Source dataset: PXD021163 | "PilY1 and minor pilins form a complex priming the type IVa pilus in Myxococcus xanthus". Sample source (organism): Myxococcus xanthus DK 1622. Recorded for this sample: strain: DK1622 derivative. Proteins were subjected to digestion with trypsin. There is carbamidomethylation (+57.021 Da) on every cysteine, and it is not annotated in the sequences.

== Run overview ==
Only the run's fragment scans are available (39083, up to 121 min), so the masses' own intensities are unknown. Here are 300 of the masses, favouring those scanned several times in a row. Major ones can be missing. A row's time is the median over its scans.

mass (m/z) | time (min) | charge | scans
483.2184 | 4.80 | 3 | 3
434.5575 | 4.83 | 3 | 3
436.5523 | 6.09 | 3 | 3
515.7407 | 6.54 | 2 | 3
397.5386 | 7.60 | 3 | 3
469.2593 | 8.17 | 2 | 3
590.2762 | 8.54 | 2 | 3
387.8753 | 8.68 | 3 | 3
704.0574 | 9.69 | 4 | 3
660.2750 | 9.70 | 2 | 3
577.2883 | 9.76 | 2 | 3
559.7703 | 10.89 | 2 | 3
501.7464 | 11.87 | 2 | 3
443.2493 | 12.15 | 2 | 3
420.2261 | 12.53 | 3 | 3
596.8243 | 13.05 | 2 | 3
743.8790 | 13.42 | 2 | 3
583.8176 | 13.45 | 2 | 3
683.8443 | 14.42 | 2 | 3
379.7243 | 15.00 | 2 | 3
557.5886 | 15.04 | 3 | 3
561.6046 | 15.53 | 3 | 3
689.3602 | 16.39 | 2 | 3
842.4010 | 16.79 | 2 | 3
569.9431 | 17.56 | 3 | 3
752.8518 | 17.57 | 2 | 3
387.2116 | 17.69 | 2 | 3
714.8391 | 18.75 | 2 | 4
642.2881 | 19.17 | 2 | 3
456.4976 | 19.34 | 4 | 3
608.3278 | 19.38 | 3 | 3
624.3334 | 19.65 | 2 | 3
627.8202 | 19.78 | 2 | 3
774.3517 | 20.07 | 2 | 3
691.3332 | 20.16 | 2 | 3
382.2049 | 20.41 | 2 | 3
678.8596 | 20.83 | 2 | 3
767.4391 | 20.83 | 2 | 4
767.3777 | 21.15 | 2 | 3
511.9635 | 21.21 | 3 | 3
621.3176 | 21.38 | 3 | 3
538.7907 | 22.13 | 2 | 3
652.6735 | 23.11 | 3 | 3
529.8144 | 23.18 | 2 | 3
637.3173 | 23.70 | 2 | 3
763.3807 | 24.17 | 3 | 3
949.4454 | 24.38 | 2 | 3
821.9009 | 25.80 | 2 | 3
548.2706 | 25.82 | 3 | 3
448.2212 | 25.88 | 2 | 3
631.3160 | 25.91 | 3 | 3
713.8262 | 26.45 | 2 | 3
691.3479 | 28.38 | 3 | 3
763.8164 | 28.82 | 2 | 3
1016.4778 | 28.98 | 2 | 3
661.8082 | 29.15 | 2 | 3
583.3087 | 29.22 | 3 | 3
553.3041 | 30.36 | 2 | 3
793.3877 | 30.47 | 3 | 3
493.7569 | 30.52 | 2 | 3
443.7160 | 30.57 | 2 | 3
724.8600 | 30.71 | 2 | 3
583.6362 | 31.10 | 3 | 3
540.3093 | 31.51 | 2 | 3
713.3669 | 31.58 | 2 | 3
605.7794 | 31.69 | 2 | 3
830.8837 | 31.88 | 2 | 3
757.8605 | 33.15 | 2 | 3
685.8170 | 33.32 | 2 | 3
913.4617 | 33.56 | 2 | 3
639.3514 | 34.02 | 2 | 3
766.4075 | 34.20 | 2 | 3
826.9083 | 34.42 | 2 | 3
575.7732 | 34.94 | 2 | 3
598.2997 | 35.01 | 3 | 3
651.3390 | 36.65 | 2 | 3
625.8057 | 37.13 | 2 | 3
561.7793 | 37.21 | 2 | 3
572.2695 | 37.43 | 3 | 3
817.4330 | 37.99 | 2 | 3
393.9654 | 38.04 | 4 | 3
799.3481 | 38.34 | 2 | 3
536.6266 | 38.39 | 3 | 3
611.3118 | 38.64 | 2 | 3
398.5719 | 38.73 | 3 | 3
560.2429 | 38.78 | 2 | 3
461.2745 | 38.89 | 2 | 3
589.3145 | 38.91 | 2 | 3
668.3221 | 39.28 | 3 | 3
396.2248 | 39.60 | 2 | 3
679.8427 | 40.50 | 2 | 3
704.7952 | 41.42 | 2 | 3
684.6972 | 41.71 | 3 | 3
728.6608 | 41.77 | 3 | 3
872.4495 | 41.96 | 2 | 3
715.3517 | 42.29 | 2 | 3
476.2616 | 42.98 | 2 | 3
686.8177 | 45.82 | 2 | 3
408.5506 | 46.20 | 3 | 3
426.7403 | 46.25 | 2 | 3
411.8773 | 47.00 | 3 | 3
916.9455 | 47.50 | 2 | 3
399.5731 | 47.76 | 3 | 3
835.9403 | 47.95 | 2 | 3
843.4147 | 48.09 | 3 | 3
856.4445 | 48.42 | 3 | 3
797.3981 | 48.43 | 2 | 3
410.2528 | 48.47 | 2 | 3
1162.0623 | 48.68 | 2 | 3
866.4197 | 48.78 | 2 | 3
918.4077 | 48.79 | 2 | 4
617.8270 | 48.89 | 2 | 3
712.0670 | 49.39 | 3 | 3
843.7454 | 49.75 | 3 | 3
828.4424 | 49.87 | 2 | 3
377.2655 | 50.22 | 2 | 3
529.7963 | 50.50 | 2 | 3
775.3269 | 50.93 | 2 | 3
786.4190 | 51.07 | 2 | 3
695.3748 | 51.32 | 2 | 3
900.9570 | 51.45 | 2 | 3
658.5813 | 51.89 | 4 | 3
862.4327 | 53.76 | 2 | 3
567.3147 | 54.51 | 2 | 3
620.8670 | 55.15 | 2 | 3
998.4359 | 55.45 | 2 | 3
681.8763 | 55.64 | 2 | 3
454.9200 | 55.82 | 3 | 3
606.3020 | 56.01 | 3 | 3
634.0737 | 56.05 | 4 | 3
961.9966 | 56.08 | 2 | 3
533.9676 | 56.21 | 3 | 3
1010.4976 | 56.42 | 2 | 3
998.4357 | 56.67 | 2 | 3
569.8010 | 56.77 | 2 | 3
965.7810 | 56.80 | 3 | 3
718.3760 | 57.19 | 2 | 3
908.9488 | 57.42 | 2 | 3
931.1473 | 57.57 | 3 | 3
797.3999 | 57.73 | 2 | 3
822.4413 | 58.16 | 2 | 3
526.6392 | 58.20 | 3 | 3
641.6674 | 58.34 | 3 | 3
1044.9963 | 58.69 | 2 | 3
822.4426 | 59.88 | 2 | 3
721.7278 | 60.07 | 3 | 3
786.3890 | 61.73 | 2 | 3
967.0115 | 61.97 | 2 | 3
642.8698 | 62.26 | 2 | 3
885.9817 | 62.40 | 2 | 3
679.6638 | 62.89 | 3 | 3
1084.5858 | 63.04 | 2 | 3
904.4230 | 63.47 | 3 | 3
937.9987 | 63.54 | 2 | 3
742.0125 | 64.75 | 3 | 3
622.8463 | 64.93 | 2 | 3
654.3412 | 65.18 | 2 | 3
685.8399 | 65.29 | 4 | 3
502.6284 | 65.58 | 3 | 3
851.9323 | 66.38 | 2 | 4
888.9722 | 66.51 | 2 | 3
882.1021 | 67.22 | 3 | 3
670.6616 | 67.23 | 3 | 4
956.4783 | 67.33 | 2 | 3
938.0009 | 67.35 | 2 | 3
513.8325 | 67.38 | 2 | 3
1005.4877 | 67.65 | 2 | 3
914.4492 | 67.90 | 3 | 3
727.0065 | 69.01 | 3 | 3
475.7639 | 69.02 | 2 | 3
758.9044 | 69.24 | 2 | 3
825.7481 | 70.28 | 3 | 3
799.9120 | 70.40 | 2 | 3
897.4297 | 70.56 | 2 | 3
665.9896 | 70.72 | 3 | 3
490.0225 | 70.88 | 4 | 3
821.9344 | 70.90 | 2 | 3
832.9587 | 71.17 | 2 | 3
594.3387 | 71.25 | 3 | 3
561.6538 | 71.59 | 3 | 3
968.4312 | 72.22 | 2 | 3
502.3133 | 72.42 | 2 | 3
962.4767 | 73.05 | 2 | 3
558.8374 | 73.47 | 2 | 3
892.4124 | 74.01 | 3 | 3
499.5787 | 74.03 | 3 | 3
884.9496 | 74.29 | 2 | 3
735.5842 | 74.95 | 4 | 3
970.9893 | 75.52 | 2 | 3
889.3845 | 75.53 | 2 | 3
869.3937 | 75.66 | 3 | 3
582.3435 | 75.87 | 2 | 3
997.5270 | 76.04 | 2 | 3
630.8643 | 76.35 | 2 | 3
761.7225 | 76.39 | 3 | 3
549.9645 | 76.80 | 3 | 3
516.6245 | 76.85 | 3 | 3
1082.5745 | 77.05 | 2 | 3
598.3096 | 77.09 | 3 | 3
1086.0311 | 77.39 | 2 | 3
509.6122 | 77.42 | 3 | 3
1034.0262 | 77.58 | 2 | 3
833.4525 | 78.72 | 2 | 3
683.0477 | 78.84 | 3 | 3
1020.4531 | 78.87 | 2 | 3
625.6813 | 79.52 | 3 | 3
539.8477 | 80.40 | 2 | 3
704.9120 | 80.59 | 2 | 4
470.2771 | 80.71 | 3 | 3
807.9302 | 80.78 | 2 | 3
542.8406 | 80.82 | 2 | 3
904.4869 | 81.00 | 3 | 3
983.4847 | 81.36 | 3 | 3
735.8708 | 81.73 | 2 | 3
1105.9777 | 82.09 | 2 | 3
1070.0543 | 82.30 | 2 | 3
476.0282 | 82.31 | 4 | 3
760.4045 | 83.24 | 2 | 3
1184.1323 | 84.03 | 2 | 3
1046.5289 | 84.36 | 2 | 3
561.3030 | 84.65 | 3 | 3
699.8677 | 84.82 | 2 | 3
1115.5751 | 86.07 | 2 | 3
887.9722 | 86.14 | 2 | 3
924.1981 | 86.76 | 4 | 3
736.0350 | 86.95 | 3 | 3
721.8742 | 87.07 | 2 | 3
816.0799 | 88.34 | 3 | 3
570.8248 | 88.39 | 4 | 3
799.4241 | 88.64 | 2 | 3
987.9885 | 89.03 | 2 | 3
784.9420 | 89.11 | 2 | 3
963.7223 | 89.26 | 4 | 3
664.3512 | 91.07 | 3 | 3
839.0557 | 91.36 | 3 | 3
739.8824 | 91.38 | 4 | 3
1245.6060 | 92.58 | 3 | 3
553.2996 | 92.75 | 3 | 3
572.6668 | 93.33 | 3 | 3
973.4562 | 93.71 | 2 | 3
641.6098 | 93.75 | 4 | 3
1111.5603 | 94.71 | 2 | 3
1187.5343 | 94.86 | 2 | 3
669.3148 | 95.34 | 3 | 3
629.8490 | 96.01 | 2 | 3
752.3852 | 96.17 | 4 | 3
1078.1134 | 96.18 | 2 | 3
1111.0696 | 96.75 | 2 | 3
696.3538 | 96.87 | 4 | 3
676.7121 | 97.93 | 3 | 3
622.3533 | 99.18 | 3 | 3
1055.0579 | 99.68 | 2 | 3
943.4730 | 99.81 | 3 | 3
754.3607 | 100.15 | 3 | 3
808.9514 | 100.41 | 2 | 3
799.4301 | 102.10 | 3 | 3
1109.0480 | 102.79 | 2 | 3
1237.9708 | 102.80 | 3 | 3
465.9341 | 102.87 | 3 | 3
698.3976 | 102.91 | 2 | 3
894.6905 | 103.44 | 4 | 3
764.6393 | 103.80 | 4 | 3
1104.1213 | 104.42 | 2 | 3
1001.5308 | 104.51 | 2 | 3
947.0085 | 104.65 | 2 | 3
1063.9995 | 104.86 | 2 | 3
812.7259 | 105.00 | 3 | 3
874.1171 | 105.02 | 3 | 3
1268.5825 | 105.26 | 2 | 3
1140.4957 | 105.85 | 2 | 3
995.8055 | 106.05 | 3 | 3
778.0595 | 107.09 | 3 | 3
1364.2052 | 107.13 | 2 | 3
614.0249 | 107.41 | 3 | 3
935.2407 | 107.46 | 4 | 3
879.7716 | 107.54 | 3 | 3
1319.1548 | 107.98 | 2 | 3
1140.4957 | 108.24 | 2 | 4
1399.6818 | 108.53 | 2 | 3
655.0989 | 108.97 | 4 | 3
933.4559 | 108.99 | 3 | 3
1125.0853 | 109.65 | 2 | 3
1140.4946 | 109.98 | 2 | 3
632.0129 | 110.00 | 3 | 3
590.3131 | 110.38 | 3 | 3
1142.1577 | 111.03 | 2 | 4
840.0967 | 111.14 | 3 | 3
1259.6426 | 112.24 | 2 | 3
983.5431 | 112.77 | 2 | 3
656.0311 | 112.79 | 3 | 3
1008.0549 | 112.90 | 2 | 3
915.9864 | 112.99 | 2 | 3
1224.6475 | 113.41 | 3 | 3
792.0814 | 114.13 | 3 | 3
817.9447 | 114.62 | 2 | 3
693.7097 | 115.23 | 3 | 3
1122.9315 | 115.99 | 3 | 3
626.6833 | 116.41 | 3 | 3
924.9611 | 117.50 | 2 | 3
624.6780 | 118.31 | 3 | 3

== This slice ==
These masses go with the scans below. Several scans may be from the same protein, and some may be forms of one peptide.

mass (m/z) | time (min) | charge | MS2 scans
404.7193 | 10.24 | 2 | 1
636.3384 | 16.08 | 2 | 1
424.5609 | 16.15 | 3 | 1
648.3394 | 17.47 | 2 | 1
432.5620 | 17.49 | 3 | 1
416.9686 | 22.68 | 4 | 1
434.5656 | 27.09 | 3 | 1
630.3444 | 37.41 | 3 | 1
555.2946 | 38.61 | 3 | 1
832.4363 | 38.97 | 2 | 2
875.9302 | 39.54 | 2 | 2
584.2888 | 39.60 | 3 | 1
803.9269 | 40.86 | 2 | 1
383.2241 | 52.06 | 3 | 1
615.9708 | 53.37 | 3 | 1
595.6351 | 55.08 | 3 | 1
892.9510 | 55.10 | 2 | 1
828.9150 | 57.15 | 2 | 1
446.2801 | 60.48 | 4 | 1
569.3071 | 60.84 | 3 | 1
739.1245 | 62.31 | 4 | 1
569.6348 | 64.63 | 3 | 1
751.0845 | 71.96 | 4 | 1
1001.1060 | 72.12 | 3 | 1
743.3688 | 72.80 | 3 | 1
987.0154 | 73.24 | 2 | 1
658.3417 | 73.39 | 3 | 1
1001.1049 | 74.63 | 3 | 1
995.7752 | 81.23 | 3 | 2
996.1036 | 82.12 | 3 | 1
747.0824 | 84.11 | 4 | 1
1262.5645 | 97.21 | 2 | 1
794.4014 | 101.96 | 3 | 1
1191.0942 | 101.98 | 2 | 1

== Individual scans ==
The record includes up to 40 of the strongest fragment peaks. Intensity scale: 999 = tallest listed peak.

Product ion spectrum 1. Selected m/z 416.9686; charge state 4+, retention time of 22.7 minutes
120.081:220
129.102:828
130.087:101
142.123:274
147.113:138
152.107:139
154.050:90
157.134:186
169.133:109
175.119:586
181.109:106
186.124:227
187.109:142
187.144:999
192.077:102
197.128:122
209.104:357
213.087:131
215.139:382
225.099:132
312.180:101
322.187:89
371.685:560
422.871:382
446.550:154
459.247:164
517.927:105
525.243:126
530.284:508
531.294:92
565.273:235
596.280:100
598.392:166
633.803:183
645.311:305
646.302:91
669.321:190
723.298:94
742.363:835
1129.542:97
Matches:
1. LTLAHSDGKPDAFHR - near certain, 99%
Annotation:
mz,ion
120.081,imm. F
175.119,y1
181.109,int AH-CO
186.124,int GK
187.144,a2
197.128,b2-H2O
209.104,int AH
213.087,int PD
215.139,b2
225.099,int HS
312.180,y2
322.187,int LAH
371.685,y6 2+
422.871,y11 3+
446.550,y12 3+
459.247,y3
517.927,y14 3+
530.284,y4
565.273,y10 2+
633.803,y11 2+
645.311,y5
669.321,y12 2+
742.363,y6
1129.542,y10

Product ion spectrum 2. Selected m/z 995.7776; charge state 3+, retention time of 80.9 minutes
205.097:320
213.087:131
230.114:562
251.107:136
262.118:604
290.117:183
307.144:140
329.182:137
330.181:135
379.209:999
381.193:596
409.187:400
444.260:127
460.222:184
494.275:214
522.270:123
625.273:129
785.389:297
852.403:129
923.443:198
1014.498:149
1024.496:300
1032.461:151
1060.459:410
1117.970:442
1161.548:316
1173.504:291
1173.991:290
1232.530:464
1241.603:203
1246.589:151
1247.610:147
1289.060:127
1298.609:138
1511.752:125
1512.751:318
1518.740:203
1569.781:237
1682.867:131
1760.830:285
Matches:
1. GFGFITQDGGGEDVFCHHTAINMDGFR - likely, 65%
2. GFGFLTQDGGGEDVFCHHTAINMDGFR - long shot, 30%
These differ only by I and L, which have the same mass.
Annotation (first sequence):
mz,ion
205.097,b2
230.114,int TQ
262.118,b3
379.209,y3
381.193,a4
409.187,b4
494.275,a5
522.270,b5
625.273,y5
852.403,y7
1024.496,y9
1060.459,y19 2+
1117.970,y20 2+
1161.548,y10
1232.530,y22 2+
1289.060,y23 2+
1298.609,y11

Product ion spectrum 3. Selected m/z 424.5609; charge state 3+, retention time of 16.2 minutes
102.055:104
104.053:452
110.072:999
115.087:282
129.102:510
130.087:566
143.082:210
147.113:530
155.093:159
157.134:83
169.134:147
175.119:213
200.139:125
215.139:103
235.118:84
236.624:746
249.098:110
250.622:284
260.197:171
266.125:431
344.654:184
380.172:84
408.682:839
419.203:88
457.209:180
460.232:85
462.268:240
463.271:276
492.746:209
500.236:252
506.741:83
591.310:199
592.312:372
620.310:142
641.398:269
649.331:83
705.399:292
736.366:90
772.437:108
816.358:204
Matches:
1. HQPHMGAGPVIK - near certain, 99%
Annotation:
mz,ion
104.053,imm. M
110.072,imm. H
129.102,y1-H2O
130.087,y1-NH3
147.113,y1
235.118,int PH
249.098,b2-NH3
250.622,b4 2+
260.197,y2
266.125,b2
344.654,b6 2+
380.172,b7 2+
408.682,b8 2+
457.209,b9 2+
500.236,b4
506.741,b10 2+
641.398,y7
772.437,y8
816.358,b8

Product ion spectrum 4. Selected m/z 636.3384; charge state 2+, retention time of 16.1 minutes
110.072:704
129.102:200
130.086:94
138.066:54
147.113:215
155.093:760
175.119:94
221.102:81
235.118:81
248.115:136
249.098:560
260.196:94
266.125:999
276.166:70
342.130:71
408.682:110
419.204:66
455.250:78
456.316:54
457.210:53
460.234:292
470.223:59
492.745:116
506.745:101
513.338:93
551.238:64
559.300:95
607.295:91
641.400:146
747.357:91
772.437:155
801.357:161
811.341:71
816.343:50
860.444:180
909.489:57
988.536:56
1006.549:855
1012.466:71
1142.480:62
The same neutral mass as scan 3, at another charge and at about the same time. The peaks in common include that scan's b8, b8 2+, b9 2+, b10 2+, y1, y2, y7 and y8.
Matches:
1. HQPHMGAGPVIK - near certain, 99%
Annotation:
mz,ion
110.072,imm. H
129.102,y1-H2O
130.086,y1-NH3
147.113,y1
235.118,int PH
248.115,b2-H2O
249.098,b2-NH3
260.196,y2
266.125,b2
408.682,b8 2+
455.250,y9 2+
456.316,y4
457.210,b9 2+
506.745,b10 2+
513.338,y5
551.238,int PHMGAG
559.300,y11-NH3 2+
641.400,y7
772.437,y8
816.343,b8
909.489,y9
1006.549,y10
1012.466,b10

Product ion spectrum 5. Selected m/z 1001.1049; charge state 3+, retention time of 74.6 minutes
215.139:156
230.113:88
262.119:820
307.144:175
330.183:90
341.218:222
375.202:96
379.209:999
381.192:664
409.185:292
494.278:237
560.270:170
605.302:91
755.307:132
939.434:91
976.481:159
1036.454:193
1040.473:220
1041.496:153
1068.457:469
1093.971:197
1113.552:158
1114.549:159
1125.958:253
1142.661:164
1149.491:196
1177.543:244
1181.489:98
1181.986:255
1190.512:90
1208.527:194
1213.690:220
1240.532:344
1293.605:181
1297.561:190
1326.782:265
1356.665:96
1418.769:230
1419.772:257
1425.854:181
Matches:
1. GFGFITQDGGGEDVFCHHTAINM[+15.9949]DGFR - toss-up, 60%
2. GFGFLTQDGGGEDVFCHHTAINM[+15.9949]DGFR - long shot, 30%
These differ only by I and L, which have the same mass.
Annotation (first sequence):
mz,ion
215.139,int IT
230.113,int TQ
262.119,b3
379.209,y3
381.192,a4
409.185,b4
605.302,b6-H2O
755.307,y6
939.434,y8
976.481,y9-CH4SO
1036.454,y19-CH4SO 2+
1040.473,y9
1068.457,y19 2+
1093.971,y20-CH4SO 2+
1125.958,y20 2+
1149.491,b12-NH3
1177.543,y10
1181.489,y21-NH3 2+
1181.986,y21-NH3 2+ M+1
1208.527,y22-CH4SO 2+
1240.532,y22 2+
1297.561,y11-NH3

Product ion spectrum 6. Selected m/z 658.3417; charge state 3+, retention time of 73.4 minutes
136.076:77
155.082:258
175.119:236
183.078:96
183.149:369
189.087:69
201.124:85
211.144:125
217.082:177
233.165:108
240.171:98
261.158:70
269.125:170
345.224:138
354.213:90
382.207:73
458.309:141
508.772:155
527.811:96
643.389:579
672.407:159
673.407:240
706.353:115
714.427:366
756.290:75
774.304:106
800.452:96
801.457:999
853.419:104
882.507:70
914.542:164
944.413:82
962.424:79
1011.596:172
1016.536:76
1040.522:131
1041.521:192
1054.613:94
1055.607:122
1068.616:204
Matches:
1. TDLGCGSTIGPISAGQLGIR - near certain, 99%
Annotation:
mz,ion
155.082,int GP
175.119,y1
183.149,int PI-CO
189.087,a2
201.124,int IS
211.144,int PI
217.082,b2
345.224,y3
458.309,y4
643.389,y6
714.427,y7
774.304,b8-H2O
801.457,y8
914.542,y9
944.413,b10-H2O
962.424,b10
1011.596,y10
1068.616,y11

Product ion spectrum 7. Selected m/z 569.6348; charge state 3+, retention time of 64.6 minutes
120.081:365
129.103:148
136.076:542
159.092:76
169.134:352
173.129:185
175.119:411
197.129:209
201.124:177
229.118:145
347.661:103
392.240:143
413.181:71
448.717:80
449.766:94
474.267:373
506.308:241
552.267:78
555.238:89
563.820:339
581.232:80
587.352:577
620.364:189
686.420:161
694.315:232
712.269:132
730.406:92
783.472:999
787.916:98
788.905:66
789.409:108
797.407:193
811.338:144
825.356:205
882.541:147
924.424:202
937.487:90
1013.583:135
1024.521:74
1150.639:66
Matches:
1. LN[+0.9840]AQEHMVPVLGLER - near certain, 99%
Annotation:
mz,ion
169.134,int VP-CO
175.119,y1
197.129,int VP
201.124,a2
229.118,b2
347.661,b6 2+
392.240,y7 2+
413.181,b7 2+
474.267,y4
552.267,b10-NH3 2+
587.352,y5
686.420,y6
694.315,b6
783.472,y7
797.407,y14 2+
825.356,b7
882.541,y8
924.424,b8
1013.583,y9
1150.639,y10

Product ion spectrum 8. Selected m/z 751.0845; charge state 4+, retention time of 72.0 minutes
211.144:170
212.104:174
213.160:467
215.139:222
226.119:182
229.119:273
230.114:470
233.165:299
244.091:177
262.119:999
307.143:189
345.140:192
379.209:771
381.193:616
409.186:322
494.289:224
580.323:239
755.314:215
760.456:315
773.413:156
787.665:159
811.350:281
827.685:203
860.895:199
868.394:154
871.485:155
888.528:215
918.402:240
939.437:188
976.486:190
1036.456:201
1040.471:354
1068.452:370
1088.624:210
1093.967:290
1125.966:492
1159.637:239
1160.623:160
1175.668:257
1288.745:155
Matches:
1. GFGFITQDGGGEDVFCHHTAINM[+15.9949]DGFR - toss-up, 60%
2. GFGFLTQDGGGEDVFCHHTAINM[+15.9949]DGFR - long shot, 30%
These differ only by I and L, which have the same mass.
Annotation (first sequence):
mz,ion
212.104,int TQ-H2O
215.139,int IT
230.114,int TQ
244.091,int QD
262.119,b3
345.140,int TQD
379.209,y3
381.193,a4
409.186,b4
755.314,y6
811.350,y13 2+
860.895,y14 2+
868.394,y7
918.402,y15 2+
939.437,y8
976.486,y9-CH4SO
1036.456,y19-CH4SO 2+
1040.471,y9
1068.452,y19 2+
1093.967,y20-CH4SO 2+
1125.966,y20 2+

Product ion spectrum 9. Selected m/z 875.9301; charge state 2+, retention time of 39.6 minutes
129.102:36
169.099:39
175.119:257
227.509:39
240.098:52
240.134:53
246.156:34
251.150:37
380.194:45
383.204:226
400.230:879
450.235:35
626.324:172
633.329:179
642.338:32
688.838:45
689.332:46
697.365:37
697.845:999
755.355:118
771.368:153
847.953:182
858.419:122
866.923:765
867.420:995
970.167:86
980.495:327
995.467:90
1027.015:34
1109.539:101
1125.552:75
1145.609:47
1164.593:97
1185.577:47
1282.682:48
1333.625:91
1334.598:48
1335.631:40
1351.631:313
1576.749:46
Matches:
1. QLDEREPWAPEPGAR - near certain, 99%
Annotation:
mz,ion
169.099,int AP
175.119,y1
246.156,y2
383.204,y4-NH3
400.230,y4
626.324,y6
633.329,y11 2+
688.838,y12-H2O 2+
689.332,y12-NH3 2+
697.365,y7
697.845,y12 2+
755.355,y13 2+
771.368,b6
866.923,precursor-H2O 2+
867.420,precursor-NH3 2+
980.495,y9
1109.539,y10
1333.625,b11-H2O
1334.598,b11-NH3
1351.631,b11
1576.749,b14

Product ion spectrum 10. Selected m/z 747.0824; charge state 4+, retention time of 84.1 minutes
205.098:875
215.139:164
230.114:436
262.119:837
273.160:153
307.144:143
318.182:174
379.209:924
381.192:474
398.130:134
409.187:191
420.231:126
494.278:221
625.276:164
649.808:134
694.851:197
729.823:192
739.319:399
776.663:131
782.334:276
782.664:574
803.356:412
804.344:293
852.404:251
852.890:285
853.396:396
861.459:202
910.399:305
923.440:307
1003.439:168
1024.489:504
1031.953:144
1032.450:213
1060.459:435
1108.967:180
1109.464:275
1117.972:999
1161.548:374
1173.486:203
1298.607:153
Matches:
1. GFGFITQDGGGEDVFCHHTAINMDGFR - likely, 65%
2. GFGFLTQDGGGEDVFCHHTAINMDGFR - long shot, 30%
These differ only by I and L, which have the same mass.
Annotation (first sequence):
mz,ion
205.098,b2
215.139,int IT
230.114,int TQ
262.119,b3
318.182,int GFI
379.209,y3
381.192,a4
409.187,b4
625.276,y5
649.808,y11 2+
729.823,y12 2+
739.319,y6
803.356,y13 2+
852.404,y7
852.890,y14 2+
853.396,y14 2+ M+1
910.399,y15 2+
1003.439,y17 2+
1024.489,y9
1060.459,y19 2+
1108.967,y20-H2O 2+
1109.464,y20-NH3 2+
1117.972,y20 2+
1161.548,y10
1173.486,y21-NH3 2+
1298.607,y11

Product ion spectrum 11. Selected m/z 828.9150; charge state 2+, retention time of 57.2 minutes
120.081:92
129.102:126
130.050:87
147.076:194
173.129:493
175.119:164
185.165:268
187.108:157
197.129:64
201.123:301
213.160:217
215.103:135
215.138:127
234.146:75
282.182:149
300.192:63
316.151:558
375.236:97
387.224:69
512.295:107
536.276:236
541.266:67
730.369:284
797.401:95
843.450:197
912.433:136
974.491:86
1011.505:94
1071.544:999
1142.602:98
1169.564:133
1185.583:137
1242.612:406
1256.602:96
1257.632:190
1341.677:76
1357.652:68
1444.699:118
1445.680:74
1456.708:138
Matches:
1. TVDVGNPMLSMHSIR - near certain, 99%
Annotation:
mz,ion
173.129,a2
175.119,y1
187.108,int VD-CO
201.123,b2
215.103,int VD
316.151,b3
375.236,y3
512.295,y4
536.276,y9 2+
730.369,y6
843.450,y7
974.491,y8
1071.544,y9
1185.583,y10
1242.612,y11
1341.677,y12
1456.708,y13

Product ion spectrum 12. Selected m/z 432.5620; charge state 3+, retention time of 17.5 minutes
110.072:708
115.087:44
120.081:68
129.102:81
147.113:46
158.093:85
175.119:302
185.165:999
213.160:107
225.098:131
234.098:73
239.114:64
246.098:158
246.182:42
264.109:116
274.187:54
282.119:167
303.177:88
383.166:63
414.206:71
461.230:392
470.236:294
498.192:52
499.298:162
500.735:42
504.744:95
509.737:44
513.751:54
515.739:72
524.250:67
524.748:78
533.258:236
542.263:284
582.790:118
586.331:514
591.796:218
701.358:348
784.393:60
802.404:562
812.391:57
Matches:
1. LVGSHTDSPNLR - near certain, 99%
Annotation:
mz,ion
110.072,imm. H
158.093,y1-NH3
175.119,y1
185.165,a2
213.160,b2
225.098,int SH
239.114,int HT
264.109,int GSH-H2O
282.119,int GSH
383.166,int GSHT
461.230,y8-H2O 2+
470.236,y8 2+
499.298,y4
504.744,b10 2+
513.751,y9 2+
533.258,y10-H2O 2+
542.263,y10 2+
582.790,y11-H2O 2+
586.331,y5
591.796,y11 2+
701.358,y6
784.393,y7-H2O
802.404,y7

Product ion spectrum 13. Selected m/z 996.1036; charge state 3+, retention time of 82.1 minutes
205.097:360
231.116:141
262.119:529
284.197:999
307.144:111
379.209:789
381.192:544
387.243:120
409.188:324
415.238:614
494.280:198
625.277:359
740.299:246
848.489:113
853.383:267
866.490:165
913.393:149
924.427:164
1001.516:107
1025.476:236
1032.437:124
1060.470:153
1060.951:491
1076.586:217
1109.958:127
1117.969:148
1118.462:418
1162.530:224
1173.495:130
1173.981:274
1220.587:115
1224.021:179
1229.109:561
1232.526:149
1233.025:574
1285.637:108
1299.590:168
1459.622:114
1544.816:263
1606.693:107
Matches:
1. GFGFITQDGGGEDVFCHHTAIN[+0.9840]MDGFR - toss-up, 50%
2. GFGFLTQDGGGEDVFCHHTAIN[+0.9840]MDGFR - toss-up, 50%
These differ only by I and L, which have the same mass.
Annotation (first sequence):
mz,ion
205.097,b2
262.119,b3
379.209,y3
381.192,a4
409.188,b4
625.277,y5
740.299,y6
853.383,y7
924.427,y8
1025.476,y9
1032.437,y18 2+
1060.951,y19 2+
1109.958,y20-NH3 2+
1118.462,y20 2+
1162.530,y10
1173.495,y21-H2O 2+
1173.981,y21-NH3 2+
1224.021,y22-H2O 2+
1233.025,y22 2+
1299.590,y11
1459.622,y12
1606.693,y13

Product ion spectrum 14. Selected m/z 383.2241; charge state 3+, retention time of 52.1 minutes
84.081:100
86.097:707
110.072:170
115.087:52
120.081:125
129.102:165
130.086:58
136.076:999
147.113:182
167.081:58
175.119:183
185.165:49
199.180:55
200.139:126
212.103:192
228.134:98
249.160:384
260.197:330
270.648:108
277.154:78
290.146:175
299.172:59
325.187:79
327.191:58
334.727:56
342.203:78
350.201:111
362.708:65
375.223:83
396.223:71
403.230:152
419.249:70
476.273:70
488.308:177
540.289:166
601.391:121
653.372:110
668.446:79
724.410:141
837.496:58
Matches:
1. VPNLAIHLN[+0.9840]R - near certain, 99%
Annotation:
mz,ion
86.097,imm. L/I
110.072,imm. H
175.119,y1
270.648,y4 2+
290.146,y2
299.172,int NLA
325.187,int PNL
327.191,y5 2+
350.201,y9 3+
362.708,y6 2+
396.223,int PNLA
403.230,y3
419.249,y7 2+
476.273,y8 2+
540.289,y4
653.372,y5
724.410,y6
837.496,y7

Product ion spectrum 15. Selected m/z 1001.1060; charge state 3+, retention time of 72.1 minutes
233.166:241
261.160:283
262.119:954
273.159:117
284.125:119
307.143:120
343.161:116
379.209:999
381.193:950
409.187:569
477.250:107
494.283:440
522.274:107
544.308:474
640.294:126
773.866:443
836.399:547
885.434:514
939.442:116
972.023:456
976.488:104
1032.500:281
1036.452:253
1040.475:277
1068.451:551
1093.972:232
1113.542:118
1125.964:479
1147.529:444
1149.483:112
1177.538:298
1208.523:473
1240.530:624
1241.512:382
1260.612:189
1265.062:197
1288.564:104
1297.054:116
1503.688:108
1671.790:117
Matches:
1. GFGFITQDGGGEDVFCHHTAINM[+15.9949]DGFR - toss-up, 60%
2. GFGFLTQDGGGEDVFCHHTAINM[+15.9949]DGFR - long shot, 30%
These differ only by I and L, which have the same mass.
Annotation (first sequence):
mz,ion
233.166,int FI-CO
261.160,int FI
262.119,b3
379.209,y3
381.193,a4
409.187,b4
522.274,b5
939.442,y8
976.488,y9-CH4SO
1036.452,y19-CH4SO 2+
1040.475,y9
1068.451,y19 2+
1093.972,y20-CH4SO 2+
1113.542,y10-CH4SO
1125.964,y20 2+
1149.483,b12-NH3
1177.538,y10
1208.523,y22-CH4SO 2+
1240.530,y22 2+
1265.062,y23-CH4SO 2+
1288.564,y23-NH3 2+
1297.054,y23 2+

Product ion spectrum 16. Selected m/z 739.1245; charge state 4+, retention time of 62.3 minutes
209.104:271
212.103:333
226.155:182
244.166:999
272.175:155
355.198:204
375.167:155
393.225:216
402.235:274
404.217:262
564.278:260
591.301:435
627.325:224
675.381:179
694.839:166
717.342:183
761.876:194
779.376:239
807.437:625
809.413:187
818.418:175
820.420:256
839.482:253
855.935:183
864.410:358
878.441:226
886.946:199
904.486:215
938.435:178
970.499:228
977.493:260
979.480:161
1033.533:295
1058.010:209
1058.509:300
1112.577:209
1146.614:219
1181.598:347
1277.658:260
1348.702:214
Matches:
1. AIAHSFLVSADMAHAIHPNYPSLHEPK - very likely, 90%
Annotation:
mz,ion
209.104,int AH
212.103,int PN
226.155,y2-H2O
244.166,y2
355.198,y3-H2O
375.167,int PNY
393.225,b4
404.217,y7 2+
564.278,int PSLHE
591.301,y10 2+
627.325,b6
761.876,b15 2+
807.437,y7
809.413,b16-H2O 2+
818.418,b16 2+
820.420,y14 2+
839.482,b8
855.935,y15 2+
886.946,b17 2+
970.499,y8
1058.010,y19 2+
1058.509,y19 2+ M+1
1112.577,b11
1181.598,y10

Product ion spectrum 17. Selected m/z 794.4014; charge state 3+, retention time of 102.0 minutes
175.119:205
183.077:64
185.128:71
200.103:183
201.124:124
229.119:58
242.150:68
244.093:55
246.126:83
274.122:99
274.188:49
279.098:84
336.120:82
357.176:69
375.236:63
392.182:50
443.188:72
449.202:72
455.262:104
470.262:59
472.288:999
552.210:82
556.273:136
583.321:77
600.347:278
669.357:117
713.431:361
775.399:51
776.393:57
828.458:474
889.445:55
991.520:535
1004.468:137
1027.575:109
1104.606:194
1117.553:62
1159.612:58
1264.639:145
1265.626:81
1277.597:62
Matches:
1. AQAGDILGYDLCLYDLQPSIR - near certain, 99%
Annotation:
mz,ion
175.119,y1
183.077,b2-NH3
200.103,b2
201.124,int SI
229.119,int DI
242.150,int LQ
244.093,int AGD
246.126,int LC-CO
274.122,int LC
279.098,int YD
336.120,int GYD
357.176,int DLQ
375.236,y3
392.182,int YDL
443.188,b5
449.202,int LGYD
455.262,y4-NH3
472.288,y4
552.210,int YDLC
556.273,b6
583.321,y5-NH3
600.347,y5
669.357,b7
713.431,y6
828.458,y7
889.445,b9
991.520,y8
1004.468,b10
1104.606,y9
1117.553,b11
1264.639,y10

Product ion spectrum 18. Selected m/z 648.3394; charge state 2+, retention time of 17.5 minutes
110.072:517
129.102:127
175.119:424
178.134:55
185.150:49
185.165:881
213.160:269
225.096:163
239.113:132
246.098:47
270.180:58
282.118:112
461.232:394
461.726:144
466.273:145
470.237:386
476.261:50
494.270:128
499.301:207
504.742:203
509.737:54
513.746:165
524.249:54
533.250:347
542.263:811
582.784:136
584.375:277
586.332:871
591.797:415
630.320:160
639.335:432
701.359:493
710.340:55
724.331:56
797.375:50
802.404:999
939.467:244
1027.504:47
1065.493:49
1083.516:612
Same neutral mass as scan 12, in a different charge state and at about the same time. The peaks in common include that scan's y4, y5, y6, y7, y8 2+, y9 2+, y10 2+ and y11 2+.
Matches:
1. LVGSHTDSPNLR - near certain, 99%
Annotation:
mz,ion
110.072,imm. H
175.119,y1
185.165,a2
213.160,b2
225.096,int SH
239.113,int HT
270.180,b3
282.118,int GSH
461.232,y8-H2O 2+
461.726,y8-NH3 2+
470.237,y8 2+
476.261,b5-H2O
494.270,b5
499.301,y4
504.742,b10 2+
513.746,y9 2+
533.250,y10-H2O 2+
542.263,y10 2+
582.784,y11-H2O 2+
586.332,y5
591.797,y11 2+
639.335,precursor-H2O 2+
701.359,y6
710.340,b7
797.375,b8
802.404,y7
939.467,y8
1065.493,y10-H2O
1083.516,y10

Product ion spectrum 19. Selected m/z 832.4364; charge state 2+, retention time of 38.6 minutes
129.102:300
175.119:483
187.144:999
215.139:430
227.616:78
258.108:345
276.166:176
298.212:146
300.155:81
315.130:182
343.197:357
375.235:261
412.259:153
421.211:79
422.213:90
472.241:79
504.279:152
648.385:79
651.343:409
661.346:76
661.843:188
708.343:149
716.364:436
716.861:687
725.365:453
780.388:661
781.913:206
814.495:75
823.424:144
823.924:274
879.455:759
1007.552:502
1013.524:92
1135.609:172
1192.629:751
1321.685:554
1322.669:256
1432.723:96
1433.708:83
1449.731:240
Matches:
1. TLQEGQKVEFEVTR - near certain, 99%
Annotation:
mz,ion
175.119,y1
187.144,a2
215.139,b2
258.108,int QE
276.166,y2
315.130,int QEG
343.197,b3
375.235,y3
472.241,b4
504.279,y4
651.343,y5
661.346,y11 2+
716.364,y12-H2O 2+
716.861,y12-NH3 2+
725.365,y12 2+
780.388,y6
781.913,y13 2+
823.424,precursor-H2O 2+
823.924,precursor-NH3 2+
879.455,y7
1007.552,y8
1013.524,b9
1135.609,y9
1192.629,y10
1321.685,y11
1449.731,y12

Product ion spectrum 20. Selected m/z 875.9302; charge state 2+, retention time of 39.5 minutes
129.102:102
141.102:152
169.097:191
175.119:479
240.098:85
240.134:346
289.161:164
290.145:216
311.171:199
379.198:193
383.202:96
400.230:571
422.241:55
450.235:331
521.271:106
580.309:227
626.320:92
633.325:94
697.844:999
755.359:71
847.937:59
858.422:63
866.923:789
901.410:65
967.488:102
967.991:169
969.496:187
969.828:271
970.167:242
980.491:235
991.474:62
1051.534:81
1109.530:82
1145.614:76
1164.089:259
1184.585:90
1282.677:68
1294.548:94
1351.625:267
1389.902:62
Same precursor as scan 9 and at about the same time. Shared peaks include that scan's y1, y4, y6, y9, y10, y11 2+, y12 2+ and y13 2+.
Matches:
1. QLDEREPWAPEPGAR - near certain, 99%
Annotation:
mz,ion
141.102,int AP-CO
169.097,int AP
175.119,y1
383.202,y4-NH3
400.230,y4
626.320,y6
633.325,y11 2+
697.844,y12 2+
755.359,y13 2+
866.923,precursor-H2O 2+
980.491,y9
1109.530,y10
1351.625,b11

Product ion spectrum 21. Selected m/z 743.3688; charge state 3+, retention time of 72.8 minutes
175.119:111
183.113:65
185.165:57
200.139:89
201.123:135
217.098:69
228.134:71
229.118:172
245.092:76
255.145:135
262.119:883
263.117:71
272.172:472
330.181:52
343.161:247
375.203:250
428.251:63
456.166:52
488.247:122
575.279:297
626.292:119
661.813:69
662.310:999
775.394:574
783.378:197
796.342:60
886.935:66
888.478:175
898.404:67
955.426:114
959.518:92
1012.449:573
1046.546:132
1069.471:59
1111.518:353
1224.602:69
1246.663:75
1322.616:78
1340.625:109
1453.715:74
Matches:
1. LDNLASCHASLSALLSSSEPR - near certain, 99%
Annotation:
mz,ion
175.119,y1
200.139,int NL-CO
201.123,a2
228.134,int NL
229.118,b2
255.145,y2-NH3
272.172,y2
343.161,b3
456.166,int ASCH
488.247,y4
575.279,y5
626.292,b12-H2O 2+
661.813,b13-H2O 2+
662.310,y6
775.394,y7
886.935,y17 2+
888.478,y8
959.518,y9
1046.546,y10
1069.471,b10
1246.663,y12
1322.616,b13-H2O
1340.625,b13
1453.715,b14
Likely co-fragmented peptide: FNIVGGDGQFFER, charge 2, m/z 743.36; its peaks: b2 262.119, b3 375.203, y6 783.378, y7 898.404, y8 955.426, y9 1012.449, y10 1111.518, y11 1224.602

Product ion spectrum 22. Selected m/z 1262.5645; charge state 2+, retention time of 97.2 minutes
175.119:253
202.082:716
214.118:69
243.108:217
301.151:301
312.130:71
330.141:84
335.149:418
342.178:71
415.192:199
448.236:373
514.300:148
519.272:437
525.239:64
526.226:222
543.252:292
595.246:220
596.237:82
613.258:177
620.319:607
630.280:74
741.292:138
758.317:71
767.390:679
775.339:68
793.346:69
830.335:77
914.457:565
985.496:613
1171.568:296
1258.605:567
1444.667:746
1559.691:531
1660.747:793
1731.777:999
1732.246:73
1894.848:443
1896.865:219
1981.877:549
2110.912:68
Matches:
1. SNVNQSYATDGESWAFFTALCR - near certain, 99%
Annotation:
mz,ion
175.119,y1
202.082,b2
214.118,int NV
243.108,int NQ
301.151,b3
312.130,int NQS-H2O
330.141,int NQS
335.149,y2
342.178,int VNQ
415.192,b4
448.236,y3
519.272,y4
525.239,b5-H2O
526.226,b5-NH3
543.252,b5
613.258,b6-NH3
620.319,y5
630.280,b6
767.390,y6
775.339,b7-H2O
793.346,b7
914.457,y7
985.496,y8
1171.568,y9
1258.605,y10
1444.667,y12
1559.691,y13
1660.747,y14
1731.777,y15
1894.848,y16
1981.877,y17

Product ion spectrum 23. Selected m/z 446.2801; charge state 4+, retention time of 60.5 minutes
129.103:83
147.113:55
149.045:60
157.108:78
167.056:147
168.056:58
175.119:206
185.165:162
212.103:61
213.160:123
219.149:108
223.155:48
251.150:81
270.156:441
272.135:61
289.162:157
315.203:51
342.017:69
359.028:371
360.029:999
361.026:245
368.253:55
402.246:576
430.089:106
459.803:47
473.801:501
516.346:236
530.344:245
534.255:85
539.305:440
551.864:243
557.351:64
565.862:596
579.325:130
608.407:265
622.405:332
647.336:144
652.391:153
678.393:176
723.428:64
Matches:
1. RPLLRVPNLAIHLNR - near certain, 99%
Annotation:
mz,ion
157.108,y1-H2O
175.119,y1
212.103,int PN
223.155,int IH-CO
251.150,int IH
270.156,y4 2+
272.135,y2-NH3
289.162,y2
368.253,b6 2+
402.246,y3
473.801,b8 2+
530.344,b9 2+
539.305,y4
557.351,b10-NH3 2+
565.862,b10 2+
622.405,b11 2+
652.391,y5
723.428,y6

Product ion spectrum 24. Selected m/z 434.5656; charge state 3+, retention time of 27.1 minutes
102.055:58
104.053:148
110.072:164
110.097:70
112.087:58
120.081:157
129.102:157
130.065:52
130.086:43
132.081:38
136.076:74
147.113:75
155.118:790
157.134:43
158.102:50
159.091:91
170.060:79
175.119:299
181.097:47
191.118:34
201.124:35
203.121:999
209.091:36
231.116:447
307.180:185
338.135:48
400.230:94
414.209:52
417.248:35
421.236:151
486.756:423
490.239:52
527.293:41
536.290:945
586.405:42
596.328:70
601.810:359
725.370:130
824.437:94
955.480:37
Matches:
1. VMVMVEGRPQR - near certain, 99%
Annotation:
mz,ion
102.055,imm. E
104.053,imm. M
112.087,imm. R-NH3
175.119,y1
203.121,a2
231.116,b2
307.180,y5 2+
400.230,y3
421.236,y7 2+
486.756,y8 2+
536.290,y9 2+
596.328,y5-NH3
601.810,y10 2+
725.370,y6-NH3
824.437,y7-NH3
955.480,y8-NH3

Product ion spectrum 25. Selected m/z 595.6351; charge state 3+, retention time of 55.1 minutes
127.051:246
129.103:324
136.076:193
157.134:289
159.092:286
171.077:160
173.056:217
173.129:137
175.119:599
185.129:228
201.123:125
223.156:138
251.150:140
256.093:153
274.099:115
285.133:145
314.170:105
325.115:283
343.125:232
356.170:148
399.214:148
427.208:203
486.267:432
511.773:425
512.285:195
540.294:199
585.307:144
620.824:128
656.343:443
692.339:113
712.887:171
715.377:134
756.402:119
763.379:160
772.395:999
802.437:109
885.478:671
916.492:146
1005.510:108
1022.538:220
Matches:
1. GDTSIAAFHLGTQPVDR - near certain, 99%
Annotation:
mz,ion
157.134,int IA-CO
173.056,b2
173.129,int SI-CO
175.119,y1
185.129,int IA
201.123,int SI
223.156,int HL-CO
251.150,int HL
256.093,b3-H2O
285.133,int FH
343.125,b4-H2O
356.170,int AFH
427.208,int AAFH
486.267,y4
511.773,y9 2+
585.307,y10 2+
620.824,y11 2+
656.343,y12 2+
712.887,y13 2+
715.377,y6
756.402,y14 2+
772.395,y7
885.478,y8
1005.510,y9-NH3
1022.538,y9

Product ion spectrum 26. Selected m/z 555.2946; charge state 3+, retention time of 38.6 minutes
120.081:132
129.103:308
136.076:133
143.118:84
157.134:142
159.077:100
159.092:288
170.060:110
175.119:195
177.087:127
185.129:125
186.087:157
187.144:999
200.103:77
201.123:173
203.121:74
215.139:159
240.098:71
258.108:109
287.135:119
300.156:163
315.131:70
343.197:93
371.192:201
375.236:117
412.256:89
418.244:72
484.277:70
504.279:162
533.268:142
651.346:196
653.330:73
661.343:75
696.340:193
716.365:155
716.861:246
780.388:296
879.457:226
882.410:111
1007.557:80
Same neutral mass as scan 19, in a different charge state and at about the same time. Recurring here: scan 19's y1, y3, y4, y5, y6, y7, y8 and y11 2+.
Matches:
1. TLQEGQKVEFEVTR - near certain, 99%
Annotation:
mz,ion
120.081,imm. F
175.119,y1
186.087,int GQ
187.144,a2
201.123,int VT
215.139,b2
240.098,int QE-H2O
258.108,int QE
315.131,int QEG
343.197,b3
371.192,int LQE
375.236,y3
504.279,y4
651.346,y5
661.343,y11 2+
716.365,y12-H2O 2+
716.861,y12-NH3 2+
780.388,y6
879.457,y7
1007.557,y8

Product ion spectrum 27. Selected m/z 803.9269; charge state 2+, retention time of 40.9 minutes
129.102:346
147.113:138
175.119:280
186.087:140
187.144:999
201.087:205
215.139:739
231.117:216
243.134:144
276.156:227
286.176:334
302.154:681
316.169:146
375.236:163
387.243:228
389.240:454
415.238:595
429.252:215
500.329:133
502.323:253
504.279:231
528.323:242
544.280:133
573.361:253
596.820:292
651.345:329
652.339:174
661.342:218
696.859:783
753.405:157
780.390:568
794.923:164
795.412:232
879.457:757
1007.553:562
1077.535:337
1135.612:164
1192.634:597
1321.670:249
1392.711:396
Matches:
1. TLAEGQKVEFEVTR - near certain, 99%
Annotation:
mz,ion
175.119,y1
186.087,int GQ
187.144,a2
201.087,int AE
215.139,b2
286.176,b3
375.236,y3
504.279,y4
596.820,y10 2+
651.345,y5
652.339,y11-H2O 2+
661.342,y11 2+
696.859,y12 2+
753.405,y13 2+
780.390,y6
794.923,precursor-H2O 2+
795.412,precursor-NH3 2+
879.457,y7
1007.553,y8
1135.612,y9
1192.634,y10
1321.670,y11
1392.711,y12

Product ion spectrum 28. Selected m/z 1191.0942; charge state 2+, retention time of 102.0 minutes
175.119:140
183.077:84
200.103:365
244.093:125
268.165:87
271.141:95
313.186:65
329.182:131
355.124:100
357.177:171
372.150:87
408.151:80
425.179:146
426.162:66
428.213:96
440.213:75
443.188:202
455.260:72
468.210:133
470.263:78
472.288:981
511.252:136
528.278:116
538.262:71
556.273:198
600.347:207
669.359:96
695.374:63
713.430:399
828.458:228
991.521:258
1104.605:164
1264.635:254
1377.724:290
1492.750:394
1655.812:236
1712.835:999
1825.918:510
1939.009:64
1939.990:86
Same neutral mass as scan 17, in a different charge state and at about the same time. Recurring here: that scan's y1, y4, y5, y6, y7, y8, y9 and y10.
Matches:
1. AQAGDILGYDLCLYDLQPSIR - near certain, 99%
Annotation:
mz,ion
175.119,y1
183.077,b2-NH3
200.103,b2
244.093,int AGD
271.141,b3
357.177,int DLQ
372.150,int QAGD
425.179,b5-H2O
426.162,b5-NH3
443.188,b5
455.260,y4-NH3
472.288,y4
528.278,a6
538.262,b6-H2O
556.273,b6
600.347,y5
669.359,b7
713.430,y6
828.458,y7
991.521,y8
1104.605,y9
1264.635,y10
1377.724,y11
1492.750,y12
1655.812,y13
1712.835,y14
1825.918,y15
1939.009,y16

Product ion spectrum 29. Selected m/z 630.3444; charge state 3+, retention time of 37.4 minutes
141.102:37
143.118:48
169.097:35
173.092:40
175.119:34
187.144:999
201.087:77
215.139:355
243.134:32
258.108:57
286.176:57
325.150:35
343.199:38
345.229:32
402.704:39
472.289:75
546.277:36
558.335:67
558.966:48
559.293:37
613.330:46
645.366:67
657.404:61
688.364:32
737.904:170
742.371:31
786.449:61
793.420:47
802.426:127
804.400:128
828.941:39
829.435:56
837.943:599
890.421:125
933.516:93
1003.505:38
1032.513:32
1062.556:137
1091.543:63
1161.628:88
Compared with scan 27, this peptide measures about 282.17 Da heavier. Recurring here: that scan's b2 and b3. Moved by the same mass: scan 27's y3 to 657.404 (y6 here), y4 to 786.449 (y7 here), y5 to 933.516 (y8 here), y6 to 1062.556 (y9 here), y7 to 1161.628 (y10 here).
Matches:
1. TLAEGQKVEFEVTRGPK - near certain, 99%
Annotation:
mz,ion
173.092,int AE-CO
187.144,a2
201.087,int AE
215.139,b2
258.108,int AEG
286.176,b3
558.335,y5
558.966,y15 3+
645.366,y11 2+
657.404,y6
737.904,y13 2+
786.449,y7
793.420,y14-H2O 2+
802.426,y14 2+
828.941,y15-H2O 2+
829.435,y15-NH3 2+
837.943,y15 2+
933.516,y8
1062.556,y9
1161.628,y10

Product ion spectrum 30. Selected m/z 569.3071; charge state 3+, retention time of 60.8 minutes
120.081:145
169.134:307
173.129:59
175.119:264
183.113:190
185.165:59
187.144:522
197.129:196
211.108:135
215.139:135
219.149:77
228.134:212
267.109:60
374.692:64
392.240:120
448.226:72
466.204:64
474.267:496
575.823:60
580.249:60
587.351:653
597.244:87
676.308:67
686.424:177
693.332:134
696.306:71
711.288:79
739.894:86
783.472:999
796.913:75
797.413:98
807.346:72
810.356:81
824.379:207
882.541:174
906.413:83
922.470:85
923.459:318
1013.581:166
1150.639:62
Relative to scan 7, the neutral mass is about 0.98 Da lighter. Recurring here: scan 7's y4, y5, y6, y7, y7 2+, y8, y9 and y10. Shifted by that mass, divided by the ion's charge: that scan's b2 to 228.134, b6 to 693.332, b7 to 824.379, y14 2+ to 796.913.
Matches:
1. LNAQEHMVPVLGLER - near certain, 99%
Annotation:
mz,ion
169.134,int VP-CO
175.119,y1
197.129,int VP
211.108,b2-NH3
228.134,b2
267.109,int EH
392.240,y7 2+
466.204,int AQEH
474.267,y4
575.823,y10 2+
587.351,y5
676.308,b6-NH3
686.424,y6
693.332,b6
739.894,y13 2+
783.472,y7
796.913,y14 2+
797.413,y14 2+ M+1
807.346,b7-NH3
824.379,b7
882.541,y8
906.413,b8-NH3
1013.581,y9
1150.639,y10

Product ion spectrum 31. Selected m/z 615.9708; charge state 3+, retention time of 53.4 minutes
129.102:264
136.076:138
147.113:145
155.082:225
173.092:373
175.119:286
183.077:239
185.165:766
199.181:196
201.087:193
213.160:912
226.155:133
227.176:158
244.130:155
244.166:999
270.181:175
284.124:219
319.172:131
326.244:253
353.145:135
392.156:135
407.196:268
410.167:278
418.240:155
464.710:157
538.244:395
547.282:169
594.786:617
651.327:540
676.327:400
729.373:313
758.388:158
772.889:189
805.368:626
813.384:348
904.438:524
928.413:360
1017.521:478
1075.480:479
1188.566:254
Matches:
1. EATSGVILFDHEEVGSR - near certain, 99%
Annotation:
mz,ion
173.092,a2
175.119,y1
183.077,b2-H2O
199.181,int IL-CO
201.087,b2
227.176,int IL
244.130,int SGV
270.181,int GVI
284.124,b3-H2O
319.172,y3
407.196,y7 2+
418.240,y4
464.710,y8 2+
538.244,y9 2+
547.282,y5
594.786,y10 2+
651.327,y11 2+
676.327,y6
729.373,y13 2+
772.889,y14 2+
813.384,y7
928.413,y8
1075.480,y9
1188.566,y10
Likely co-fragmented peptide: VLLVEDDASLR, charge 2, m/z 615.34; its peaks: b2 213.160, b3 326.244, y7 805.368, y8 904.438, y9 1017.521

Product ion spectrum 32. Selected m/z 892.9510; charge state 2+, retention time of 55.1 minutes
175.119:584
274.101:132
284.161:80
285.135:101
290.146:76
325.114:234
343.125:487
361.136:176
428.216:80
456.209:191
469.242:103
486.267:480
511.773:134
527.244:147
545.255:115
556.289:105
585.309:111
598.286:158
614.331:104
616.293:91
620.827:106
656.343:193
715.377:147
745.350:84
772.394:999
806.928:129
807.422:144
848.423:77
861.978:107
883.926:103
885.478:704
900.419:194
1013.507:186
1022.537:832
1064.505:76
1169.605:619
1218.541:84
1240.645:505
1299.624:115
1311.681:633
The same neutral mass as scan 25, in a different charge state and at about the same time. Shared peaks include scan 25's y6, y7, y8, y9, y9 2+, y10 2+, y11 2+ and y12 2+.
Matches:
1. GDTSIAAFHLGTQPVDR - near certain, 99%
Annotation:
mz,ion
175.119,y1
274.101,b3
285.135,int FH
290.146,y2
343.125,b4-H2O
361.136,b4
456.209,b5-H2O
469.242,y4-NH3
486.267,y4
511.773,y9 2+
527.244,b6-H2O
545.255,b6
585.309,y10 2+
598.286,b7-H2O
614.331,y5
616.293,b7
620.827,y11 2+
656.343,y12 2+
715.377,y6
745.350,b8-H2O
772.394,y7
806.928,y15 2+
885.478,y8
900.419,b9
1013.507,b10
1022.537,y9
1169.605,y10
1240.645,y11
1299.624,b13
1311.681,y12

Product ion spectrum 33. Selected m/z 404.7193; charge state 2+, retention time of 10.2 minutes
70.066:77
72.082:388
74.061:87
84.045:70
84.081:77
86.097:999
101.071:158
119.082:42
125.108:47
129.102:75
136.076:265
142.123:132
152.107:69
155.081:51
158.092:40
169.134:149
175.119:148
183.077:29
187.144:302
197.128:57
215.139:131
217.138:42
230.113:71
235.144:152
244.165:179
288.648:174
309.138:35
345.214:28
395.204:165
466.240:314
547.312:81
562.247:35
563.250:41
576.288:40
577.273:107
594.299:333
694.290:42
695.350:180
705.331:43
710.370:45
Matches:
1. LTQAGYR - near certain, 99%
Annotation:
mz,ion
74.061,imm. T
84.045,imm. Q-NH3
86.097,imm. L/I
101.071,imm. Q
136.076,imm. Y
158.092,y1-NH3
175.119,y1
187.144,a2
197.128,b2-H2O
215.139,b2
230.113,int TQ
395.204,y3
466.240,y4
577.273,y5-NH3
594.299,y5
695.350,y6

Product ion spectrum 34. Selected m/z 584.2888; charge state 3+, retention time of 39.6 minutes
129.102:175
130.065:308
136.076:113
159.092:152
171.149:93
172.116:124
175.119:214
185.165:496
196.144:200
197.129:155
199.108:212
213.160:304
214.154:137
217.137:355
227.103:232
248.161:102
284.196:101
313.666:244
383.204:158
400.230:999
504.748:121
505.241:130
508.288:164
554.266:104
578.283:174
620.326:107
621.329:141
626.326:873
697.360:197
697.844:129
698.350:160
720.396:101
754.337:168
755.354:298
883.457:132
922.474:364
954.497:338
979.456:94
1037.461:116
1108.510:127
Same neutral mass as scan 9, in a different charge state and at about the same time. Shared peaks include scan 9's y1, y4, y6, y7, y12 2+ and y13 2+.
Matches:
1. QLDEREPWAPEPGAR - near certain, 99%
Annotation:
mz,ion
159.092,imm. W
175.119,y1
199.108,int EP-CO
214.154,a2
227.103,int EP
313.666,y6 2+
383.204,y4-NH3
400.230,y4
554.266,b9-H2O 2+
578.283,precursor-H2O 3+
626.326,y6
697.360,y7
697.844,y12 2+
698.350,y12 2+ M+1
754.337,b6-NH3
755.354,y13 2+
1037.461,b8-NH3
1108.510,b9-NH3

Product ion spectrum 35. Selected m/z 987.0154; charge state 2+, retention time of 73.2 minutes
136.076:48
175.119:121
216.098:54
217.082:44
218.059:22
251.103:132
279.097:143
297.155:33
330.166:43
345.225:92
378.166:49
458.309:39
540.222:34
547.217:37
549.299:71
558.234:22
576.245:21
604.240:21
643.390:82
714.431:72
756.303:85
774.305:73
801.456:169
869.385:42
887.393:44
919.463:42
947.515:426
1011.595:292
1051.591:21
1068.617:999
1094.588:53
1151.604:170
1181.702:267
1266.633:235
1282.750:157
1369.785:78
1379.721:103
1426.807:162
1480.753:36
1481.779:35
The same neutral mass as scan 6, in a different charge state and at about the same time. Shared peaks include scan 6's y1, y3, y4, y6, y7, y8, y10 and y11.
Matches:
1. TDLGCGSTIGPISAGQLGIR - near certain, 99%
Annotation:
mz,ion
175.119,y1
216.098,int SAG
217.082,b2
218.059,int GC
330.166,b3
345.225,y3
458.309,y4
547.217,b5
576.245,a6
604.240,b6
643.390,y6
714.431,y7
774.305,b8-H2O
801.456,y8
887.393,b9-H2O
1011.595,y10
1051.591,y11-NH3
1068.617,y11
1181.702,y12
1282.750,y13
1369.785,y14
1426.807,y15

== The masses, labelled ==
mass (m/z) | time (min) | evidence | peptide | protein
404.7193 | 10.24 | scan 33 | LTQAGYR | M18 family aminopeptidase (Q1D9S1)
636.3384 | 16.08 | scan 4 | HQPHMGAGPVIK | M18 family aminopeptidase (Q1D9S1)
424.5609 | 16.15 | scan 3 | HQPHMGAGPVIK | M18 family aminopeptidase (Q1D9S1)
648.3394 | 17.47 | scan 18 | LVGSHTDSPNLR | M18 family aminopeptidase (Q1D9S1)
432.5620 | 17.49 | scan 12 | LVGSHTDSPNLR | M18 family aminopeptidase (Q1D9S1)
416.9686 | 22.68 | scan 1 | LTLAHSDGKPDAFHR | M18 family aminopeptidase (Q1D9S1)
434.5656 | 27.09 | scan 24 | VMVMVEGRPQR | M18 family aminopeptidase (Q1D9S1)
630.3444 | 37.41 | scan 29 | TLAEGQKVEFEVTRGPK | cspE
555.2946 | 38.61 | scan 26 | TLQEGQKVEFEVTR | a variant or close relative of cspE
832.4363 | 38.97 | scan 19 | TLQEGQKVEFEVTR | a variant or close relative of cspE
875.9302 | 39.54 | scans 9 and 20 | QLDEREPWAPEPGAR | M18 family aminopeptidase (Q1D9S1)
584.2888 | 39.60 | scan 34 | QLDEREPWAPEPGAR | M18 family aminopeptidase (Q1D9S1)
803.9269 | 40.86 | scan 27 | TLAEGQKVEFEVTR | cspE
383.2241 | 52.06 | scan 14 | VPNLAIHLN[+0.9840]R | M18 family aminopeptidase (Q1D9S1)
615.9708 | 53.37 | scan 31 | EATSGVILFDHEEVGSR | M18 family aminopeptidase (Q1D9S1)
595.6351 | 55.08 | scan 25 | GDTSIAAFHLGTQPVDR | M18 family aminopeptidase (Q1D9S1)
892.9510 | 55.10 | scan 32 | GDTSIAAFHLGTQPVDR | M18 family aminopeptidase (Q1D9S1)
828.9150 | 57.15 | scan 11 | TVDVGNPMLSMHSIR | M18 family aminopeptidase (Q1D9S1)
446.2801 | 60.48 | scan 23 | RPLLRVPNLAIHLNR | M18 family aminopeptidase (Q1D9S1)
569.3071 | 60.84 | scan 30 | LNAQEHMVPVLGLER | M18 family aminopeptidase (Q1D9S1)
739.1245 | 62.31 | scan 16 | AIAHSFLVSADMAHAIHPNYPSLHEPK | M18 family aminopeptidase (Q1D9S1)
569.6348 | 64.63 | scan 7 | LN[+0.9840]AQEHMVPVLGLER | M18 family aminopeptidase (Q1D9S1)
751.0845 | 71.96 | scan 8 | GFGFITQDGGGEDVFCHHTAINM[+15.9949]DGFR (I or L uncertain) | cspE
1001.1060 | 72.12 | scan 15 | GFGFITQDGGGEDVFCHHTAINM[+15.9949]DGFR (I or L uncertain) | cspE
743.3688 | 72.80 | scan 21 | LDNLASCHASLSALLSSSEPR | M18 family aminopeptidase (Q1D9S1)
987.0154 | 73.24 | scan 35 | TDLGCGSTIGPISAGQLGIR | M18 family aminopeptidase (Q1D9S1)
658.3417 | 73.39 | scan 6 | TDLGCGSTIGPISAGQLGIR | M18 family aminopeptidase (Q1D9S1)
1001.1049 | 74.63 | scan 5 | GFGFITQDGGGEDVFCHHTAINM[+15.9949]DGFR (I or L uncertain) | cspE
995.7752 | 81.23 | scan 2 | GFGFITQDGGGEDVFCHHTAINMDGFR (I or L uncertain) | cspE
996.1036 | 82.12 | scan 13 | GFGFITQDGGGEDVFCHHTAIN[+0.9840]MDGFR (I or L uncertain) | cspE
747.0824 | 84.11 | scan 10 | GFGFITQDGGGEDVFCHHTAINMDGFR (I or L uncertain) | cspE
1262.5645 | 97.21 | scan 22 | SNVNQSYATDGESWAFFTALCR | M18 family aminopeptidase (Q1D9S1)
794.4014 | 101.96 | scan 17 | AQAGDILGYDLCLYDLQPSIR | M18 family aminopeptidase (Q1D9S1)
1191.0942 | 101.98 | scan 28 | AQAGDILGYDLCLYDLQPSIR | M18 family aminopeptidase (Q1D9S1)

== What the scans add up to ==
- Scans 1, 3, 4, 6, 7, 9, 11, 12, 14, 16, 17, 18, 20, 21, 22, 23, 24, 25, 28, 30, 31, 32, 33, 34 and 35: 17 peptides of M18 family aminopeptidase (MXAN_2382, Q1D9S1). These scans cover residues 47-68, 74-90, 95-106, 145-155, 162-176, 185-199, 220-240, 253-290, 307-382 and 395-429 of its 450 residues.
- Scans 2, 5, 8, 10, 13, 15, 19, 26, 27 and 29: 4 peptides of Cold-shock protein CspE (cspE, Q1CZK1) or of its close relatives.